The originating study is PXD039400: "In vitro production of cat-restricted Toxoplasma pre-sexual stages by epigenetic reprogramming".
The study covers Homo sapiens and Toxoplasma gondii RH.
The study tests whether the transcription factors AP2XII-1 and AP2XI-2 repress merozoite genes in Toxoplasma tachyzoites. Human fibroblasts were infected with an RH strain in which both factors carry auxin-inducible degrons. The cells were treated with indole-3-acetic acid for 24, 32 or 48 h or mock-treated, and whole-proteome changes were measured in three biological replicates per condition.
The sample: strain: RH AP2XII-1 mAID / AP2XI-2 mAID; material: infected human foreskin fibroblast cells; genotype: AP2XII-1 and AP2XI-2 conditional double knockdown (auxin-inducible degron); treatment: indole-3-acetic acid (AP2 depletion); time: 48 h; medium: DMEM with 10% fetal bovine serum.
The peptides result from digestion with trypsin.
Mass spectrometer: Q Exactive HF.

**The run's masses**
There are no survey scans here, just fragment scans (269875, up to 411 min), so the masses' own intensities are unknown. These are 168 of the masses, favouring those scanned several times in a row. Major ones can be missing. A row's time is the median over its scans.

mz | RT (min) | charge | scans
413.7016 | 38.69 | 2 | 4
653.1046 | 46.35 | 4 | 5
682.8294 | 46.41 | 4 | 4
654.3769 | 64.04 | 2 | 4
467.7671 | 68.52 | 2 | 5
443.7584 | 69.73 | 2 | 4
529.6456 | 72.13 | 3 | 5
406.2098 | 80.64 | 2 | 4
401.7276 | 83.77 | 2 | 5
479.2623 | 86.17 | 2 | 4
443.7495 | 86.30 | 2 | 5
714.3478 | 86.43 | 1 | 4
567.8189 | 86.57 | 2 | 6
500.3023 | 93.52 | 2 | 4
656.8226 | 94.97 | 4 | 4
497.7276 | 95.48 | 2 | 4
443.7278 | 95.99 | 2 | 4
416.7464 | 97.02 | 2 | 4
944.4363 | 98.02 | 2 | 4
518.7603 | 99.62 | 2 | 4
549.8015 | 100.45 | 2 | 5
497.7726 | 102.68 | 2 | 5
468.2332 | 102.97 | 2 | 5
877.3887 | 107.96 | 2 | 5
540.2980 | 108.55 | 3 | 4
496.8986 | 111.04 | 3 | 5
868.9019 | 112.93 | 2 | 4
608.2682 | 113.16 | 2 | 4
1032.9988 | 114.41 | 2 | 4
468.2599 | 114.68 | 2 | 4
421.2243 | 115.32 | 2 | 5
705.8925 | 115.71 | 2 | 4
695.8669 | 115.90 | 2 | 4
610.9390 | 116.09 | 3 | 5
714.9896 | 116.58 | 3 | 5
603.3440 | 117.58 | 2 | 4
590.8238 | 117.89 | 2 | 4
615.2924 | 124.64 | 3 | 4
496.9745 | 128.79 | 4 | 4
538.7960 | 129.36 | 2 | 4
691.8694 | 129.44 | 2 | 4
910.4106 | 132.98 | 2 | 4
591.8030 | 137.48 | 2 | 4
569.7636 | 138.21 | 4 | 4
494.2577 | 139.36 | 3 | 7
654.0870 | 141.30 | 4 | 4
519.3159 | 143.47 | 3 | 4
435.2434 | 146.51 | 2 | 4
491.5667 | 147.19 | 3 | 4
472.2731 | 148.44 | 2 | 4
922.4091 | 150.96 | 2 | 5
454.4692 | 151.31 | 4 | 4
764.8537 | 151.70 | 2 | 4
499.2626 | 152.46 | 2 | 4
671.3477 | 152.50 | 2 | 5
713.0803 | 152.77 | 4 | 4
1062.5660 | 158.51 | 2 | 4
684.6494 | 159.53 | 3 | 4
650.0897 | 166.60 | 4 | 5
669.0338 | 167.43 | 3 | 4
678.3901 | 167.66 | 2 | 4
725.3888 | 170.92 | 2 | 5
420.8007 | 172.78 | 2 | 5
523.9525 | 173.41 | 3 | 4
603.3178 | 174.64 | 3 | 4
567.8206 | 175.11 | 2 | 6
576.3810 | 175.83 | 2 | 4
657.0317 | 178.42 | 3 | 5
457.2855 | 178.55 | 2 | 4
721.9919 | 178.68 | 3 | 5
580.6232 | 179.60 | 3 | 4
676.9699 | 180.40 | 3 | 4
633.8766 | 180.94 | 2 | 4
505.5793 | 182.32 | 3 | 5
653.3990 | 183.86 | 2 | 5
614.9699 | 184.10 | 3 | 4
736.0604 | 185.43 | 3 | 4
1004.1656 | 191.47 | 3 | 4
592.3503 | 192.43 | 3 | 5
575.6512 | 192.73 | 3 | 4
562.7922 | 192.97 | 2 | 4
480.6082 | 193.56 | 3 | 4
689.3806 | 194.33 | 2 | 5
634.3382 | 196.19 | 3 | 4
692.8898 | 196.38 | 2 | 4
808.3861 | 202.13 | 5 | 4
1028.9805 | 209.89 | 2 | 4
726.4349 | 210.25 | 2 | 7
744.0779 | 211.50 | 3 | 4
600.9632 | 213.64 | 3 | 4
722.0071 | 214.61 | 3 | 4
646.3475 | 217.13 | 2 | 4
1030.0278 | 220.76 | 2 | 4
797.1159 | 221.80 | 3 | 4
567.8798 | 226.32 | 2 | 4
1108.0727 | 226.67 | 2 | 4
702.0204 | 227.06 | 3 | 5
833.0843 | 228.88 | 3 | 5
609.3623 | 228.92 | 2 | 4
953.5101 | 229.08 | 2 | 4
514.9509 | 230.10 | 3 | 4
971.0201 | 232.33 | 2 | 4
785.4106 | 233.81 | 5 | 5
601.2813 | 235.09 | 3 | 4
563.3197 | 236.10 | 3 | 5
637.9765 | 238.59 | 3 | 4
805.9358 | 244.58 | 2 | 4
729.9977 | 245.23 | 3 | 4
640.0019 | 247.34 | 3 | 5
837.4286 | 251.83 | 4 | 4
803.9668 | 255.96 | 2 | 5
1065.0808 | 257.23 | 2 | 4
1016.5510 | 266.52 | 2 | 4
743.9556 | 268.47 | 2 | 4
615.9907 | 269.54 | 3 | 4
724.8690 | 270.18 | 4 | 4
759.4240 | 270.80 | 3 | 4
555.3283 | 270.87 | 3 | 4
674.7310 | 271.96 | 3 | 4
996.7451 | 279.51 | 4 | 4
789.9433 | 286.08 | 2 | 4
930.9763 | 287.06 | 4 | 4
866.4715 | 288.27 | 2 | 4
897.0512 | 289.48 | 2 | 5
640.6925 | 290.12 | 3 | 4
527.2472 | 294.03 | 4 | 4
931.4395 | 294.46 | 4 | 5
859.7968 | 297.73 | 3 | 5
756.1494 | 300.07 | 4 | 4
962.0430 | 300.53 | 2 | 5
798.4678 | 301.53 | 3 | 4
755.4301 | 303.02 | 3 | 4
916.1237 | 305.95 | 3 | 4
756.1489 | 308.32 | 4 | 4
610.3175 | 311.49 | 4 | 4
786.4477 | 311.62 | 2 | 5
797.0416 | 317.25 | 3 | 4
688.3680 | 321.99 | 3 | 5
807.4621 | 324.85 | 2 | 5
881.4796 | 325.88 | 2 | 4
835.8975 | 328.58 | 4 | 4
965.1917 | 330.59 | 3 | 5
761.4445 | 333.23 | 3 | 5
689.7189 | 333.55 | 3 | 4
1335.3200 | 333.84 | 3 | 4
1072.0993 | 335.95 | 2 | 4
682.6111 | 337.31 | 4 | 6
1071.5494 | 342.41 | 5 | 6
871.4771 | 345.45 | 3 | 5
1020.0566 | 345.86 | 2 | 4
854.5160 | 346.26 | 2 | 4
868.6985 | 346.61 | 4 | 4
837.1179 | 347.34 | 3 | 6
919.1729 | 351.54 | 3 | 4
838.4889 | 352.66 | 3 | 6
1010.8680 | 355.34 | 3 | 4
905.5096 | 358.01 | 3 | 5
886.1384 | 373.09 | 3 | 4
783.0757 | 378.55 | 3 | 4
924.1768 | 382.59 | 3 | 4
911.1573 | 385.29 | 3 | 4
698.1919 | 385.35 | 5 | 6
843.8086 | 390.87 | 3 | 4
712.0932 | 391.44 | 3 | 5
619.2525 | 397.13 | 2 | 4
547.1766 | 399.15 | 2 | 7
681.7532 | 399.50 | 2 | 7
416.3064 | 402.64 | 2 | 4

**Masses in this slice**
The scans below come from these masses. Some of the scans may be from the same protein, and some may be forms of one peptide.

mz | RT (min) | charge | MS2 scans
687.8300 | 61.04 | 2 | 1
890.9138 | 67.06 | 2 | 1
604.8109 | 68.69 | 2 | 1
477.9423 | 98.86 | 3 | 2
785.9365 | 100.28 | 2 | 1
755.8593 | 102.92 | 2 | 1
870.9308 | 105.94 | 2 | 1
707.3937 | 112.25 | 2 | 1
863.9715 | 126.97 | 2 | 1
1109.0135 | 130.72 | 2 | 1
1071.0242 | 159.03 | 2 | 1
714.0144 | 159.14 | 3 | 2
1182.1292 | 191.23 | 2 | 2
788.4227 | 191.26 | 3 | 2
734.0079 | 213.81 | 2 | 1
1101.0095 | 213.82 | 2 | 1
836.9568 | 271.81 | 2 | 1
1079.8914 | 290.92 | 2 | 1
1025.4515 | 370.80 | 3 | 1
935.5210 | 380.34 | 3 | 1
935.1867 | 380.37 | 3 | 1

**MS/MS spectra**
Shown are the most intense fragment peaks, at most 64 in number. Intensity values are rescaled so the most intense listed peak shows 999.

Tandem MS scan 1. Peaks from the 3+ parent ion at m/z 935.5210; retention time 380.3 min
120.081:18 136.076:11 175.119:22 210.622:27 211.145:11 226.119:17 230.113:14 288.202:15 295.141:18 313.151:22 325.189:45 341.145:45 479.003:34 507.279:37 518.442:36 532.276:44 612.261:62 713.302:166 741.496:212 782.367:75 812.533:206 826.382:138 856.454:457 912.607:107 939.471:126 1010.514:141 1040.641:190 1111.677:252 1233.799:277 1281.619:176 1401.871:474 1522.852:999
Candidate peptides: {"VGFIDPAGVPQSLPDQAAEVAGVLLALR with an M+1 precursor": "probable, 90%"}
Protein: Uncharacterized protein (BN1205_001750, A0A125YL96, Toxoplasma gondii)
What each peak is: 175.119: y1 +R; 288.202: y2 +L; 741.496: y7; 812.533: y8 +A; 1040.641: y10 +EV; 1111.677: y11 +A; 1522.852: y15; 532.276: b5; 856.454: b9; 211.145: int LP; 226.119: int PQ; 295.141: int PQS-H2O; 313.151: int PQS; 325.189: int VPQ; 341.145: int PDQ; 612.261: int PDQAAE; 120.081: Imm-F

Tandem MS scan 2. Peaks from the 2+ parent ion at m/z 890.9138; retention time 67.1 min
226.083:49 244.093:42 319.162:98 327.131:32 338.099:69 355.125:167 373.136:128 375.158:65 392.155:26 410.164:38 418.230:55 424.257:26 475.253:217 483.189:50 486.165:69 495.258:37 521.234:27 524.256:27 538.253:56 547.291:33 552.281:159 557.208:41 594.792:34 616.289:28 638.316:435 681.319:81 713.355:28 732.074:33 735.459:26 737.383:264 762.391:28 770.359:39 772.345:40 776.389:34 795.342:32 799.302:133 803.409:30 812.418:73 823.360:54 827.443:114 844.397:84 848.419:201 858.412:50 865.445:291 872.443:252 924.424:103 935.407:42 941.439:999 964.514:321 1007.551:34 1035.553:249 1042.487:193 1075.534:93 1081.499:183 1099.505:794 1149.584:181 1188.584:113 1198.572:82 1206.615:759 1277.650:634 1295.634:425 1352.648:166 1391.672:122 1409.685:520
Candidate peptides: {"ENEMAGNAVQVYGVGDK": "confident, 99%"}
Protein: ATP synthase subunit gamma, mitochondrial (BN1205_023860, B9PGP4, Toxoplasma gondii)
What each peak is: 319.162: y3 +GDK; 418.230: y4 +V; 475.253: y5 +G; 638.316: y6 +Y; 737.383: y7 +V; 865.445: y8 +Q; 964.514: y9 +V; 1035.553: y10 +A; 1149.584: y11 +N; 1206.615: y12 +G; 1277.650: y13 +A; 244.093: b2 +EN; 373.136: b3 +E; 848.419: y8-NH3; 1391.672: y14-NH3; 226.083: b2-H2O; 355.125: b3-H2O; 486.165: b4-H2O; 557.208: b5-H2O; 799.302: b8-H2O

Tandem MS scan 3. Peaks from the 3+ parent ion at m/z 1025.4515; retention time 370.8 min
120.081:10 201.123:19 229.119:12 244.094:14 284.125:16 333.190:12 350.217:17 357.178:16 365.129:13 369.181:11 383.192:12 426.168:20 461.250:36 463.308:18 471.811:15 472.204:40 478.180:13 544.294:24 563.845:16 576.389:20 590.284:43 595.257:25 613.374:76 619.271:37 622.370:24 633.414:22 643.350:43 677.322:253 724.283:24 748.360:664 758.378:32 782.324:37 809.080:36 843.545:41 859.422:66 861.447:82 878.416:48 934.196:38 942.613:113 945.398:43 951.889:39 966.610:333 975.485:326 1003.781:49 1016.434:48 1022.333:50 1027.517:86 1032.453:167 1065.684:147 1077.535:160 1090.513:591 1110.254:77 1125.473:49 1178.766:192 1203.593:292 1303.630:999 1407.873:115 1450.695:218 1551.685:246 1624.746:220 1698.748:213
Candidate peptides: {"DLQDFYYAC(+57.02)TVFGC(+57.02)MLDNIASEQSAR": "confident, 99%"}
Protein: ATP synthase subunit gamma, mitochondrial (BN1205_023860, B9PGP4, Toxoplasma gondii)
What each peak is: 333.190: y3 +SAR; 461.250: y4 +Q; 590.284: y5 +E; 677.322: y6 +S; 748.360: y7 +A; 861.447: y8 +I; 975.485: y9 +N; 1090.513: y10 +D; 1203.593: y11 +L; 1551.685: y14 +GC(+57.02)M; 1698.748: y15 +F; 229.119: b2 +DL; 357.178: b3 +Q; 472.204: b4 +D; 619.271: b5 +F; 782.324: b6 +Y; 945.398: b7 +Y; 1016.434: b8 +A; 201.123: a2; 244.094: int QD; 365.129: int FGC(+57.02); 426.168: int DFY; 120.081: Imm-F

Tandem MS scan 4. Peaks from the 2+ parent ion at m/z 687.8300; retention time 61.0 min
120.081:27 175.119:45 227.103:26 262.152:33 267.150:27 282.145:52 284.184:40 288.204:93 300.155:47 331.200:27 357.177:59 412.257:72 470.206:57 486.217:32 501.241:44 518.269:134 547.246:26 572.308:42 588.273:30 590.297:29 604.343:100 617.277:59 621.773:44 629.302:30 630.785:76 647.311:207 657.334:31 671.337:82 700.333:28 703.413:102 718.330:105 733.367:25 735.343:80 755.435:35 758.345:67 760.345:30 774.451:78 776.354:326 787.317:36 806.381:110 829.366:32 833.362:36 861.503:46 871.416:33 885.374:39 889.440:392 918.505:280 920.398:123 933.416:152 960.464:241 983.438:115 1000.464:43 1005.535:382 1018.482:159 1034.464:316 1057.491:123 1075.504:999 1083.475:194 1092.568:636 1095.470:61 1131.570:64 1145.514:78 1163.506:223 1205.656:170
Candidate peptides: {"LPETSQTFC(+57.02)YK with an M+1 precursor": "confident, 99%"}
Protein: SAG-related sequence SRS53F (TGVEG_315410, A0A125YPY0, Toxoplasma gondii)
What each peak is: 470.206: y3 +C(+57.02)YK; 617.277: y4 +F; 718.330: y5 +T; 933.416: y7 +SQ; 1034.464: y8 +T; 1163.506: y9 +E; 630.785: y10(2+) +P; 621.773: y10-H2O(2+); 120.081: Imm-F

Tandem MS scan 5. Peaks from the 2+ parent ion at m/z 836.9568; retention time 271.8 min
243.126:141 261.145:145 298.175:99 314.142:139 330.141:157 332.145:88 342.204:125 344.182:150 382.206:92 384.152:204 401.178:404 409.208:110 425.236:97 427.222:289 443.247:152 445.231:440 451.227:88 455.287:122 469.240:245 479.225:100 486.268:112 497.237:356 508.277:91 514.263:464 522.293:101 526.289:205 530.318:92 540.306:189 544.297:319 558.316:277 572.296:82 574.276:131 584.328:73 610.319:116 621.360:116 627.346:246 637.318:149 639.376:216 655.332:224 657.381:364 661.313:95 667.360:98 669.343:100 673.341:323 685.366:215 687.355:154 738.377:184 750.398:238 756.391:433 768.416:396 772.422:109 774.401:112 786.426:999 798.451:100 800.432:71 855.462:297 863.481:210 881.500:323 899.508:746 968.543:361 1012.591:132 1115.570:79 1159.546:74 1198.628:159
Candidate peptides: {"ITTELVEIISGANALE": "confident, 99%"}
Protein: ATP synthase subunit gamma, mitochondrial (BN1205_023860, B9PGP4, Toxoplasma gondii)
What each peak is: 261.145: y2 +LE; 574.276: y6; 661.313: y7 +S; 774.401: y8 +I; 445.231: b4; 558.316: b5 +L; 657.381: b6 +V; 786.426: b7 +E; 899.508: b8 +I; 1012.591: b9 +I; 756.391: y8-H2O; 298.175: b3-H2O; 427.222: b4-H2O; 540.306: b5-H2O; 639.376: b6-H2O; 768.416: b7-H2O; 881.500: b8-H2O; 530.318: a5; 330.141: int SGAN; 332.145: int TTE; 342.204: int ELV; 344.182: int TEL; 455.287: int LVEI

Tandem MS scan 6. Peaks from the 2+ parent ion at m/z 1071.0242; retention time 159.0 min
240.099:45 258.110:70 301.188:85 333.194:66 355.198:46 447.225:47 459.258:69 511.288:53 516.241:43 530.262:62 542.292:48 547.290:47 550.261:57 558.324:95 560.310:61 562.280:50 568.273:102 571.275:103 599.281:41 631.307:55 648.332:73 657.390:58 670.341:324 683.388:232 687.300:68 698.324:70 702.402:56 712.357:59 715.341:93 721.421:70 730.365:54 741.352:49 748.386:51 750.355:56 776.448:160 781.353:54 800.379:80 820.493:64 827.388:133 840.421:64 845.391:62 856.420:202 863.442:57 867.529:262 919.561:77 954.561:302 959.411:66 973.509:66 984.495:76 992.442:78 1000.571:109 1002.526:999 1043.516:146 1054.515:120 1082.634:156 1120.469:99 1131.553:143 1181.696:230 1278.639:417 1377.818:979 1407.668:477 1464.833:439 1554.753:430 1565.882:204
Candidate peptides: {"EQLNTFEFEPEKTDVWK with an M+1 precursor": "confident, 99%"}
Protein: ATP synthase subunit gamma, mitochondrial (BN1205_023860, B9PGP4, Toxoplasma gondii)
What each peak is: 333.194: y2 +WK; 547.290: y4 +DV; 648.332: y5 +T; 1002.526: y8 +PEK; 1278.639: y10 +FE; 1407.668: y11 +E; 1554.753: y12 +F; 258.110: b2 +EQ; 530.262: y4-NH3; 631.307: y5-NH3; 240.099: b2-H2O; 568.273: b5-H2O; 715.341: b6-H2O; 992.442: b8-NH3; 355.198: int PEK; 571.275: int PEKTD; 670.341: int PEKTDV

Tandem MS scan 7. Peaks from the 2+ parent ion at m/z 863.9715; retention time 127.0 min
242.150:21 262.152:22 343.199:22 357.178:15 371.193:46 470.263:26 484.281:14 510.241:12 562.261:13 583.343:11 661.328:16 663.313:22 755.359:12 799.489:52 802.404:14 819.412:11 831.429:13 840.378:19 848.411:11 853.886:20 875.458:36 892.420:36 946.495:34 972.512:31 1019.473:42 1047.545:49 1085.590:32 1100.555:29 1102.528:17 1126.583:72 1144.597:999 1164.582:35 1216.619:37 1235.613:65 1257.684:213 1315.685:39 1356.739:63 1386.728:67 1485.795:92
Candidate peptides: {"LQEVLPTATLVNADSR": "confident, 99%"}
Protein: SAG-related sequence SRS53F (TGVEG_315410, A0A125YPY0, Toxoplasma gondii)
What each peak is: 262.152: y2 +SR; 562.261: y5 +NAD; 661.328: y6 +V; 875.458: y8 +TL; 946.495: y9 +A; 1047.545: y10 +T; 1144.597: y11 +P; 1257.684: y12 +L; 1356.739: y13 +V; 1485.795: y14 +E; 242.150: b2 +LQ; 371.193: b3 +E; 470.263: b4 +V; 583.343: b5 +L; 1126.583: y11-H2O; 343.199: a3; 357.178: int QEV; 484.281: int PTATL

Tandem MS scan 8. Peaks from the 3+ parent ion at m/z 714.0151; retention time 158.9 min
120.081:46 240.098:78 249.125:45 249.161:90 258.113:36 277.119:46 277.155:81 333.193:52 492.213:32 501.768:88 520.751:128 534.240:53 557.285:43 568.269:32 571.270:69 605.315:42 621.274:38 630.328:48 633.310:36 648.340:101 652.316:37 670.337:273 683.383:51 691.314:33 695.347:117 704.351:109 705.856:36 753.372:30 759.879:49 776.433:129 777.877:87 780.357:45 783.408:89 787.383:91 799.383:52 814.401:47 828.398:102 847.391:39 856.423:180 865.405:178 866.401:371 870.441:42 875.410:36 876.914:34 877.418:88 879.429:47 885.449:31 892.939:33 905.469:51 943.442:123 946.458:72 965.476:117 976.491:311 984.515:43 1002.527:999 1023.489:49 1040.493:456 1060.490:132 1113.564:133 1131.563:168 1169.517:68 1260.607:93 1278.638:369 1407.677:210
Candidate peptides: {"EQLNTFEFEPEKTDVWK": "confident, 99%"}
Protein: ATP synthase subunit gamma, mitochondrial (BN1205_023860, B9PGP4, Toxoplasma gondii)
What each peak is: 333.193: y2 +WK; 648.340: y5 +TDV; 776.433: y6 +K; 905.469: y7 +E; 1002.527: y8 +P; 501.768: y8(2+); 1131.563: y9 +E; 1278.638: y10 +F; 1407.677: y11 +E; 704.351: y11(2+); 777.877: y12(2+) +F; 828.398: y13(2+) +T; 258.113: b2 +EQ; 630.328: y5-H2O; 984.515: y8-H2O; 1113.564: y9-H2O; 557.285: y9-H2O(2+); 1260.607: y10-H2O; 695.347: y11-H2O(2+); 876.914: y14-NH3(2+); 240.098: b2-H2O; 568.269: b5-H2O; 249.125: int TF; 277.119: int FE; 492.213: int NTFE; 571.270: int PEKTD; 670.337: int PEKTDV; 120.081: Imm-F

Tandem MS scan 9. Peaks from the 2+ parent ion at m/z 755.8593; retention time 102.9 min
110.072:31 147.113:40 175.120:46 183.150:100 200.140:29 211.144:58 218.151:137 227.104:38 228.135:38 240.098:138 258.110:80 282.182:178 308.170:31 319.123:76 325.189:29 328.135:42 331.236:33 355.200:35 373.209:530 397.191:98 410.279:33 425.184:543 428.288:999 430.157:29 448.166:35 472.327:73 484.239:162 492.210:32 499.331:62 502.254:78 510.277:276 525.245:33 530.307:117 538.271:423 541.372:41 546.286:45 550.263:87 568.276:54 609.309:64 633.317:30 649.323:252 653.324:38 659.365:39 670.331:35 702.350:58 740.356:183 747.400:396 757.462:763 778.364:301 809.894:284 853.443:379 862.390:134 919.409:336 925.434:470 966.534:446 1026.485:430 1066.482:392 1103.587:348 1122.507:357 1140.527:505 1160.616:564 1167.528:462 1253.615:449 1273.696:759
Compared with scan 8, the neutral mass is about 629.32 Da lighter. Shared peaks include scan 8's b2. Moved by the same mass: scan 8's y6 to 147.113 (y1 here), y8 to 373.209 (y3 here), y9 to 502.254 (y4 here), y10 to 649.323 (y5 here), y11 to 778.364 (y6 here).
Candidate peptides: {"EQLNTFEFEPEK": "confident, 99%"}
Protein: ATP synthase subunit gamma, mitochondrial (BN1205_023860, B9PGP4, Toxoplasma gondii)
What each peak is: 147.113: y1 +K; 373.209: y3 +PE; 502.254: y4 +E; 649.323: y5 +F; 778.364: y6 +E; 925.434: y7 +F; 1026.485: y8 +T; 1140.527: y9 +N; 1253.615: y10 +L; 258.110: b2 +EQ; 862.390: b7; 355.200: y3-H2O; 484.239: y4-H2O; 1122.507: y9-H2O; 240.098: b2-H2O; 568.276: b5-H2O; 492.210: int NTFE

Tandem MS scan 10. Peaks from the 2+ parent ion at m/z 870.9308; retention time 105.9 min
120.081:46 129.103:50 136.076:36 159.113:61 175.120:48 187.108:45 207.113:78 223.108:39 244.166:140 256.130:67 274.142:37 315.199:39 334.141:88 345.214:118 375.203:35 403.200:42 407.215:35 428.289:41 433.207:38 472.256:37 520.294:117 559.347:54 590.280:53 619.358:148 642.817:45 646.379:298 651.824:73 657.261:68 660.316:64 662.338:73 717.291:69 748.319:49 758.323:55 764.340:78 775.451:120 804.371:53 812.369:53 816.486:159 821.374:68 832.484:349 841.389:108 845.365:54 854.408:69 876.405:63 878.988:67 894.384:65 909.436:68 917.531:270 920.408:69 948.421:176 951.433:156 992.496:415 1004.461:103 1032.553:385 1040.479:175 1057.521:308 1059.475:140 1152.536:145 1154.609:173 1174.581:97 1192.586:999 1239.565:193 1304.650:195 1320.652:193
Candidate peptides: {"SVSFQC(+57.02)DTGISTLTPK": "confident, 99%"}
Protein: SAG-related sequence SRS53F (TGVEG_315410, A0A125YPY0, Toxoplasma gondii)
What each peak is: 244.166: y2 +PK; 345.214: y3 +T; 559.347: y5 +TL; 646.379: y6 +S; 816.486: y8 +GI; 917.531: y9 +T; 1032.553: y10 +D; 1192.586: y11 +C(+57.02); 1320.652: y12 +Q; 187.108: b2 +SV; 274.142: b3 +S; 129.103: y1-H2O; 1174.581: y11-H2O; 651.824: y12-H2O(2+); 256.130: b3-H2O; 403.200: b4-H2O; 159.113: a2; 120.081: Imm-F

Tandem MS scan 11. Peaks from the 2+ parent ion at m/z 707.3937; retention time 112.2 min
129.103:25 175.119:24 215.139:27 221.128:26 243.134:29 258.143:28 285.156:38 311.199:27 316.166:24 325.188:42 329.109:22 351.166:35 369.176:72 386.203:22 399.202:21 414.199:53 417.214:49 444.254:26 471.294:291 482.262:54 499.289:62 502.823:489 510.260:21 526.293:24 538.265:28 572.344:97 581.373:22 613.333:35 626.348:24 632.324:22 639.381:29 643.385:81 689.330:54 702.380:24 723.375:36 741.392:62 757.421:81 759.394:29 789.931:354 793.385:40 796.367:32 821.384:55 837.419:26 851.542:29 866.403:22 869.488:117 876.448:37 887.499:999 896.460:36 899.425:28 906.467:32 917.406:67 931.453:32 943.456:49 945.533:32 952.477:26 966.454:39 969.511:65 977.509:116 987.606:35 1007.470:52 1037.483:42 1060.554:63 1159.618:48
Candidate peptides: {"LENGLPFATPVQK": "confident, 99%"}
Protein: ATP synthase subunit gamma, mitochondrial (BN1205_023860, B9PGP4, Toxoplasma gondii)
What each peak is: 471.294: y4; 572.344: y5 +T; 643.385: y6 +A; 887.499: y8 +PF; 444.254: y8(2+); 243.134: b2 +LE; 414.199: b4 +NG; 129.103: y1-H2O; 258.143: y2-NH3; 626.348: y6-NH3; 869.488: y8-H2O; 510.260: b5-NH3; 215.139: a2; 386.203: a4; 285.156: int NGL; 316.166: int PFA; 325.188: int PVQ; 417.214: int PFAT; 613.333: int PFATPV

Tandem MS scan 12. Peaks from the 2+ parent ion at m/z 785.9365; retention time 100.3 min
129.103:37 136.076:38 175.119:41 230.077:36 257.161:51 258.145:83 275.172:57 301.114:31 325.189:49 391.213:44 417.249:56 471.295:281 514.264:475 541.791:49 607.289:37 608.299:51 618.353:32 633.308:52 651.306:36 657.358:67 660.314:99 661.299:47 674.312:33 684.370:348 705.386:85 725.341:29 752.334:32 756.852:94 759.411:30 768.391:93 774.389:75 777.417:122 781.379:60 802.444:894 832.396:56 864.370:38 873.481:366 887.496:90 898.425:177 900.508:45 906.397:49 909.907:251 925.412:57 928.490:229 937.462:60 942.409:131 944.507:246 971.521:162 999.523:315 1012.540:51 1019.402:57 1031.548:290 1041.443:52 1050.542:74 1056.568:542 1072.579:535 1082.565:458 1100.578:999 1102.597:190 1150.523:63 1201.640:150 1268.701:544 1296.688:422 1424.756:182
Candidate peptides: {"RLEN(+0.98)GLPFATPVQK": "confident, 98%"}
Protein: ATP synthase subunit gamma, mitochondrial (BN1205_023860, B9PGP4, Toxoplasma gondii)
What each peak is: 275.172: y2 +QK; 471.295: y4 +PV; 887.496: y8; 514.264: b4; 684.370: b6 +GL; 391.213: b7(2+) +P; 928.490: b8 +F; 999.523: b9 +A; 1100.578: b10 +T; 1296.688: b12 +PV; 1424.756: b13 +Q; 129.103: y1-H2O; 257.161: y2-H2O; 258.145: y2-NH3; 1082.565: b10-H2O; 541.791: b10-H2O(2+); 1072.579: a10; 1268.701: a12; 777.417: precursor-NH3(2+); 325.189: int PVQ

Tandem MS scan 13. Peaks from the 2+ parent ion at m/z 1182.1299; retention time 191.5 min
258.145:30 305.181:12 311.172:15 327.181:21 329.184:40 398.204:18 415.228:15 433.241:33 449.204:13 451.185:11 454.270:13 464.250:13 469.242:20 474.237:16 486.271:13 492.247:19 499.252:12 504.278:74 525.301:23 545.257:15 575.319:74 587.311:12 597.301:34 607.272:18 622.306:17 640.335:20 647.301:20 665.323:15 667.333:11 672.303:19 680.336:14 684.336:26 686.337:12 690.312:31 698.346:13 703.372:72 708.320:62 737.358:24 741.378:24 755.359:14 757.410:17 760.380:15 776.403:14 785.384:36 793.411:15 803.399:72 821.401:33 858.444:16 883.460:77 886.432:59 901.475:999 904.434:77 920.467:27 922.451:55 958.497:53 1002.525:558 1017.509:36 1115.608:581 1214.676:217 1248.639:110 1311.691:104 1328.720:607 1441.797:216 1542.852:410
Candidate peptides: {"SAVAYDTLTLNVLTPTQAAQSAK": "confident, 99%"}
Protein: ATP synthase subunit gamma, mitochondrial (BN1205_023860, B9PGP4, Toxoplasma gondii)
What each peak is: 305.181: y3 +SAK; 433.241: y4 +Q; 504.278: y5 +A; 575.319: y6 +A; 703.372: y7 +Q; 901.475: y9 +PT; 1002.525: y10 +T; 1115.608: y11 +L; 1214.676: y12 +V; 1328.720: y13 +N; 1441.797: y14 +L; 1542.852: y15 +T; 258.145: b3 +SAV; 329.184: b4 +A; 492.247: b5 +Y; 607.272: b6 +D; 708.320: b7 +T; 821.401: b8 +L; 922.451: b9 +T; 1248.639: b12 +LNV; 415.228: y4-H2O; 486.271: y5-H2O; 883.460: y9-H2O; 1311.691: y13-NH3; 311.172: b4-H2O; 474.237: b5-H2O; 690.312: b7-H2O; 803.399: b8-H2O; 904.434: b9-H2O; 464.250: a5; 793.411: a8; 398.204: int PTQA; 449.204: int VAYD; 451.185: int AYDT; 469.242: int PTQAA; 597.301: int PTQAAQ

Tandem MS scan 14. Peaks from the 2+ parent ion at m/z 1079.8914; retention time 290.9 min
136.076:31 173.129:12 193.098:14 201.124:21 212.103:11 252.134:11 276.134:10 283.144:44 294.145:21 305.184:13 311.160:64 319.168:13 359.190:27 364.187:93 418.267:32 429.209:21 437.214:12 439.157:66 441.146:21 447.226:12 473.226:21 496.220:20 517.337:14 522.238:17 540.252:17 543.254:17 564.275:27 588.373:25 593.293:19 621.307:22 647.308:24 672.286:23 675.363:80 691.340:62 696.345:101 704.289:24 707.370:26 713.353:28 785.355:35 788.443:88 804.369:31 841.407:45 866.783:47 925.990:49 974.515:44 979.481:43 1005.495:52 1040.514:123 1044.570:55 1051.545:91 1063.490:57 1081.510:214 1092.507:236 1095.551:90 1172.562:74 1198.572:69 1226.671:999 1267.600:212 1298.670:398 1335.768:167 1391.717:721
Candidate peptides: none found

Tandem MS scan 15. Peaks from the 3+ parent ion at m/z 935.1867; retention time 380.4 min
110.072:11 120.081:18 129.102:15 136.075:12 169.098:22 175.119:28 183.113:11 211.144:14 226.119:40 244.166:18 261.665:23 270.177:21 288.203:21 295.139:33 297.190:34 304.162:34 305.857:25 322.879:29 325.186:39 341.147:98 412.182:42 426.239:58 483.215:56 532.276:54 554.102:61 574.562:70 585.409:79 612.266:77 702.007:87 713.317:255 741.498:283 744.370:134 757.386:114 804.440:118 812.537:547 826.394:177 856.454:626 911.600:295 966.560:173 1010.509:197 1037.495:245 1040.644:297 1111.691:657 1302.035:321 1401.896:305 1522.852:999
Candidate peptides: {"VGFIDPAGVPQSLPDQAAEVAGVLLALR": "probable, 90%"}
Protein: Uncharacterized protein (BN1205_001750, A0A125YL96, Toxoplasma gondii)
What each peak is: 175.119: y1 +R; 288.203: y2 +L; 585.409: y5 +LLA; 741.498: y7 +GV; 812.537: y8 +A; 911.600: y9 +V; 1040.644: y10 +E; 1111.691: y11 +A; 1522.852: y15; 304.162: b3 +VGF; 532.276: b5 +ID; 757.386: b8 +PAG; 856.454: b9 +V; 129.102: a2; 169.098: int PA; 211.144: int LP; 226.119: int PQ; 325.186: int VPQ; 341.147: int PDQ; 412.182: int PDQA; 483.215: int PDQAA; 120.081: Imm-F

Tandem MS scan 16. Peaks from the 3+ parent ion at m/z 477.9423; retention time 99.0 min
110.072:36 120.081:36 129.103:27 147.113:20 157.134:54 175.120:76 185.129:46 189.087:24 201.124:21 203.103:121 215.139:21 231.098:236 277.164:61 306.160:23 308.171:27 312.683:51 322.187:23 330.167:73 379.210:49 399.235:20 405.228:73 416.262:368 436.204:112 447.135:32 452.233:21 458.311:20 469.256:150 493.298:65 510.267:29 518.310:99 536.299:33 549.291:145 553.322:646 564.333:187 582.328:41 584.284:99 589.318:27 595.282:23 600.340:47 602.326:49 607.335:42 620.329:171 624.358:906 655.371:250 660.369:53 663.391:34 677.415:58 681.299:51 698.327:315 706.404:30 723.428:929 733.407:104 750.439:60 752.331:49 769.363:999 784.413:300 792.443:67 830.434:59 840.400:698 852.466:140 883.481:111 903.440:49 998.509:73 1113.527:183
Candidate peptides: {"EKGTLAVLALSSDK": "probable, 90%"}
Protein: ATP synthase subunit gamma, mitochondrial (BN1205_023860, B9PGP4, Toxoplasma gondii)
What each peak is: 147.113: y1 +K; 436.204: y4 +SSD; 549.291: y5 +L; 620.329: y6 +A; 733.407: y7 +L; 600.340: b6; 129.103: y1-H2O; 602.326: y6-H2O; 582.328: b6-H2O

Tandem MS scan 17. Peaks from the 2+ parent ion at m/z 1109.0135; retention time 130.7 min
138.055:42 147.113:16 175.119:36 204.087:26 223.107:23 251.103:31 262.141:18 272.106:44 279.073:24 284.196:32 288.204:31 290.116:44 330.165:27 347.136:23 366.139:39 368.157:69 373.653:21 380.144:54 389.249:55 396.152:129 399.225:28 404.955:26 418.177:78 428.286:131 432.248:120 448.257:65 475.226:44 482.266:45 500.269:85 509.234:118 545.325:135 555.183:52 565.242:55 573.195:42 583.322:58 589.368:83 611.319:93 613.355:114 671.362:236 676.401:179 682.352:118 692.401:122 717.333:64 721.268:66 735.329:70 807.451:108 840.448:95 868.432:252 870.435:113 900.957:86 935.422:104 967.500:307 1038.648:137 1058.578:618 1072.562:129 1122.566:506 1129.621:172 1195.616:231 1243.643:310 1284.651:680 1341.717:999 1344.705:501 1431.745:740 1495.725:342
Candidate peptides: {"MSAMDNASTNAGEM(+15.99)ISSLTLR with an M+1 precursor": "probable, 85%"}
Protein: ATP synthase subunit gamma, mitochondrial (BN1205_023860, B9PGP4, Toxoplasma gondii)
What each peak is: 175.119: y1 +R; 288.204: y2 +L; 389.249: y3 +T; 589.368: y5 +SL; 676.401: y6 +S; 1122.566: y10; 1495.725: y14; 290.116: b3 +MSA; 721.268: b7; 1058.578: y10-CH4SO; 1129.621: y11-CH4SO; 1344.705: y13-CH4SO; 1431.745: y14-CH4SO; 272.106: b3-H2O

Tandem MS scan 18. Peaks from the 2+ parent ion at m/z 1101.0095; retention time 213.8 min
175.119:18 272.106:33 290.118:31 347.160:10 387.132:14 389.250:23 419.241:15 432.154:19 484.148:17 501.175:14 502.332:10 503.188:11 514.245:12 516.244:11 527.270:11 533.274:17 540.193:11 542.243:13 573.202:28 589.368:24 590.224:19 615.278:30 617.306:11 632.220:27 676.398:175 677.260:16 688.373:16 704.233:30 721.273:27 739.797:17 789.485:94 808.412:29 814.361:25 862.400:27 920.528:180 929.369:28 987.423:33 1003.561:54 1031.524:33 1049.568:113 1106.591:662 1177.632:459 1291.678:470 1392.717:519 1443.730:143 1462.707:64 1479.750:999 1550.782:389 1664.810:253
Candidate peptides: {"MSAMDNASTNAGEMISSLTLR with an M+1 precursor": "confident, 99%"}
Protein: ATP synthase subunit gamma, mitochondrial (BN1205_023860, B9PGP4, Toxoplasma gondii)
What each peak is: 175.119: y1 +R; 389.250: y3 +TL; 502.332: y4 +L; 589.368: y5 +S; 676.398: y6 +S; 789.485: y7 +I; 920.528: y8 +M; 1049.568: y9 +E; 1106.591: y10 +G; 1177.632: y11 +A; 1291.678: y12 +N; 1392.717: y13 +T; 1479.750: y14 +S; 1550.782: y15 +A; 1664.810: y16 +N; 290.118: b3 +MSA; 721.273: b7; 1462.707: y14-NH3; 272.106: b3-H2O; 632.220: b6-H2O; 704.233: b7-NH3; 432.154: int AMDN

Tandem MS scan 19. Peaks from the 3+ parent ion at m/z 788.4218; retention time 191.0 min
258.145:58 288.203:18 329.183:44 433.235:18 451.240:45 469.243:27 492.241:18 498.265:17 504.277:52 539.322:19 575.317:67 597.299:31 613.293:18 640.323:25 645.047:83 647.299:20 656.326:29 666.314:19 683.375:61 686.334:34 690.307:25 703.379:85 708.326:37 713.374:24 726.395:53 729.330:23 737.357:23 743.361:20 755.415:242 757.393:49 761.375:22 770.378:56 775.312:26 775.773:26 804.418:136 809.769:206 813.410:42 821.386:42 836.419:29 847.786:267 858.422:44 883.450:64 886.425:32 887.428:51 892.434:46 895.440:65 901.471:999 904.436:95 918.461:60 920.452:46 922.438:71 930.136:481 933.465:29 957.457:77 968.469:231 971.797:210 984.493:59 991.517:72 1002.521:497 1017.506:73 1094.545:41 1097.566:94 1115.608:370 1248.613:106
The same neutral mass as scan 13, in a different charge state and at about the same time. The peaks in common include that scan's b9, y4, y5, y6, y7, y9, y10 and y11.
Candidate peptides: {"SAVAYDTLTLNVLTPTQAAQSAK": "confident, 99%"}
Protein: ATP synthase subunit gamma, mitochondrial (BN1205_023860, B9PGP4, Toxoplasma gondii)
What each peak is: 433.235: y4; 504.277: y5 +A; 575.317: y6 +A; 703.379: y7 +Q; 804.418: y8 +T; 901.471: y9 +P; 451.240: y9(2+); 1002.521: y10 +T; 1115.608: y11 +L; 258.145: b3 +SAV; 329.183: b4 +A; 492.241: b5 +Y; 708.326: b7 +DT; 922.438: b9 +LT; 686.334: y7-NH3; 883.450: y9-H2O; 984.493: y10-H2O; 690.307: b7-H2O; 904.436: b9-H2O; 1017.506: b10-H2O; 469.243: int PTQAA; 597.299: int PTQAAQ

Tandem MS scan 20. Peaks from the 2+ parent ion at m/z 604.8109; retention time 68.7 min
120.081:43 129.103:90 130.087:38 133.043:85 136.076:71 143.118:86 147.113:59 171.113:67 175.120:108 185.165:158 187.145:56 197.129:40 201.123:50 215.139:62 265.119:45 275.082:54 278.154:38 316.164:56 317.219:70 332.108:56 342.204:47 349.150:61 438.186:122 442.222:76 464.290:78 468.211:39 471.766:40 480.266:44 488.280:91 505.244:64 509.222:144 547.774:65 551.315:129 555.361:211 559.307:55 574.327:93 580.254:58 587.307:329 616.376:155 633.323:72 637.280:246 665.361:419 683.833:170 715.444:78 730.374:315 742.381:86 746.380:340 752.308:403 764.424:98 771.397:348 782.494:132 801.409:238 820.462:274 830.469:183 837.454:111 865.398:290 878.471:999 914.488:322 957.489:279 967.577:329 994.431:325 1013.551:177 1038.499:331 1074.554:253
Candidate peptides: {"GLC(+57.02)GGVNSFVAK": "confident, 99%"}
Protein: ATP synthase subunit gamma, mitochondrial (BN1205_023860, B9PGP4, Toxoplasma gondii)
What each peak is: 147.113: y1 +K; 317.219: y3 +VA; 464.290: y4 +F; 551.315: y5 +S; 665.361: y6 +N; 764.424: y7 +V; 878.471: y9 +GG; 1038.499: y10 +C(+57.02); 171.113: b2 +GL; 129.103: y1-H2O; 130.087: y1-NH3; 201.123: y2-NH3; 143.118: a2; 275.082: int C(+57.02)GG; 349.150: int NSF; 120.081: Imm-F; 133.043: Imm-C(cam)

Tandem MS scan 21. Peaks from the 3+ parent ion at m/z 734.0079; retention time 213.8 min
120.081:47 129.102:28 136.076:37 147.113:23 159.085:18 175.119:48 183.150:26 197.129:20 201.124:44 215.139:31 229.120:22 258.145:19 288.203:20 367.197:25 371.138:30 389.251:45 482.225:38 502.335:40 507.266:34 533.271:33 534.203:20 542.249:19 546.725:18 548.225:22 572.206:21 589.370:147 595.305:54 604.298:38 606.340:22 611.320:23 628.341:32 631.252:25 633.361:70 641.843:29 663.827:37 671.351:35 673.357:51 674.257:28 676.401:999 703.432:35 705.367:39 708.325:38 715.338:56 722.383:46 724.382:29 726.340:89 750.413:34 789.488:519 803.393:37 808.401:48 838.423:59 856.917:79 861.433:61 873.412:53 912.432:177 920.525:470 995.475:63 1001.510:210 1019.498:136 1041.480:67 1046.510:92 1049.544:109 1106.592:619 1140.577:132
Candidate peptides: {"MSAMDNASTNAGEMISSLTLR": "probable, 90%"}
Protein: ATP synthase subunit gamma, mitochondrial (BN1205_023860, B9PGP4, Toxoplasma gondii)
What each peak is: 175.119: y1 +R; 288.203: y2 +L; 389.251: y3 +T; 502.335: y4 +L; 589.370: y5 +S; 676.401: y6 +S; 789.488: y7 +I; 920.525: y8 +M; 1106.592: y10 +GE; 197.129: int LT-H2O; 201.124: int IS; 215.139: int LT

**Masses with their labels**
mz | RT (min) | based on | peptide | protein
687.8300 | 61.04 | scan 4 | LPETSQTFC(+57.02)YK with an M+1 precursor | SAG-related sequence SRS53F (A0A125YPY0)
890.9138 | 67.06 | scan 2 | ENEMAGNAVQVYGVGDK | ATP synthase subunit gamma, mitochondrial (B9PGP4)
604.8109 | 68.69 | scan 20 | GLC(+57.02)GGVNSFVAK | ATP synthase subunit gamma, mitochondrial (B9PGP4)
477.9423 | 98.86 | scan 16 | EKGTLAVLALSSDK | ATP synthase subunit gamma, mitochondrial (B9PGP4)
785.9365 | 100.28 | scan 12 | RLEN(+0.98)GLPFATPVQK | ATP synthase subunit gamma, mitochondrial (B9PGP4)
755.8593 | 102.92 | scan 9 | EQLNTFEFEPEK | ATP synthase subunit gamma, mitochondrial (B9PGP4)
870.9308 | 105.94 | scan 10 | SVSFQC(+57.02)DTGISTLTPK | SAG-related sequence SRS53F (A0A125YPY0)
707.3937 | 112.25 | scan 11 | LENGLPFATPVQK | ATP synthase subunit gamma, mitochondrial (B9PGP4)
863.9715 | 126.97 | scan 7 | LQEVLPTATLVNADSR | SAG-related sequence SRS53F (A0A125YPY0)
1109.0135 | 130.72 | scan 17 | MSAMDNASTNAGEM(+15.99)ISSLTLR with an M+1 precursor | ATP synthase subunit gamma, mitochondrial (B9PGP4)
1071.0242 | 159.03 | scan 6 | EQLNTFEFEPEKTDVWK with an M+1 precursor | ATP synthase subunit gamma, mitochondrial (B9PGP4)
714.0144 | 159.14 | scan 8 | EQLNTFEFEPEKTDVWK | ATP synthase subunit gamma, mitochondrial (B9PGP4)
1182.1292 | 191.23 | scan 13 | SAVAYDTLTLNVLTPTQAAQSAK | ATP synthase subunit gamma, mitochondrial (B9PGP4)
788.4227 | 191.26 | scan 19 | SAVAYDTLTLNVLTPTQAAQSAK | ATP synthase subunit gamma, mitochondrial (B9PGP4)
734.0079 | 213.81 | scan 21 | MSAMDNASTNAGEMISSLTLR | ATP synthase subunit gamma, mitochondrial (B9PGP4)
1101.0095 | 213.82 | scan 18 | MSAMDNASTNAGEMISSLTLR with an M+1 precursor | ATP synthase subunit gamma, mitochondrial (B9PGP4)
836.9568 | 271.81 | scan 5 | ITTELVEIISGANALE | ATP synthase subunit gamma, mitochondrial (B9PGP4)
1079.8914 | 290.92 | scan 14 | unknown | -
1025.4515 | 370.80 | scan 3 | DLQDFYYAC(+57.02)TVFGC(+57.02)MLDNIASEQSAR | ATP synthase subunit gamma, mitochondrial (B9PGP4)
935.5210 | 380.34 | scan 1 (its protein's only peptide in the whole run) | VGFIDPAGVPQSLPDQAAEVAGVLLALR with an M+1 precursor | Uncharacterized protein (A0A125YL96) (rests on one peptide)
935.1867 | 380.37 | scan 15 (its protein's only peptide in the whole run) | VGFIDPAGVPQSLPDQAAEVAGVLLALR | Uncharacterized protein (A0A125YL96) (rests on one peptide)

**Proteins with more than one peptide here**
- Scans 2, 3, 5, 6, 8, 9, 11, 12, 13, 16, 17, 18, 19, 20 and 21: 11 peptides of ATP synthase subunit gamma, mitochondrial (BN1205_023860, B9PGP4, Toxoplasma gondii). These scans cover residues 77-90, 101-126, 134-150, 204-290 and 299-314 of its 314 residues.
- Scans 4, 7 and 10: 3 peptides of SAG-related sequence SRS53F (TGVEG_315410, A0A125YPY0, Toxoplasma gondii). These scans cover residues 196-211, 228-243 and 251-261 of its 322 residues.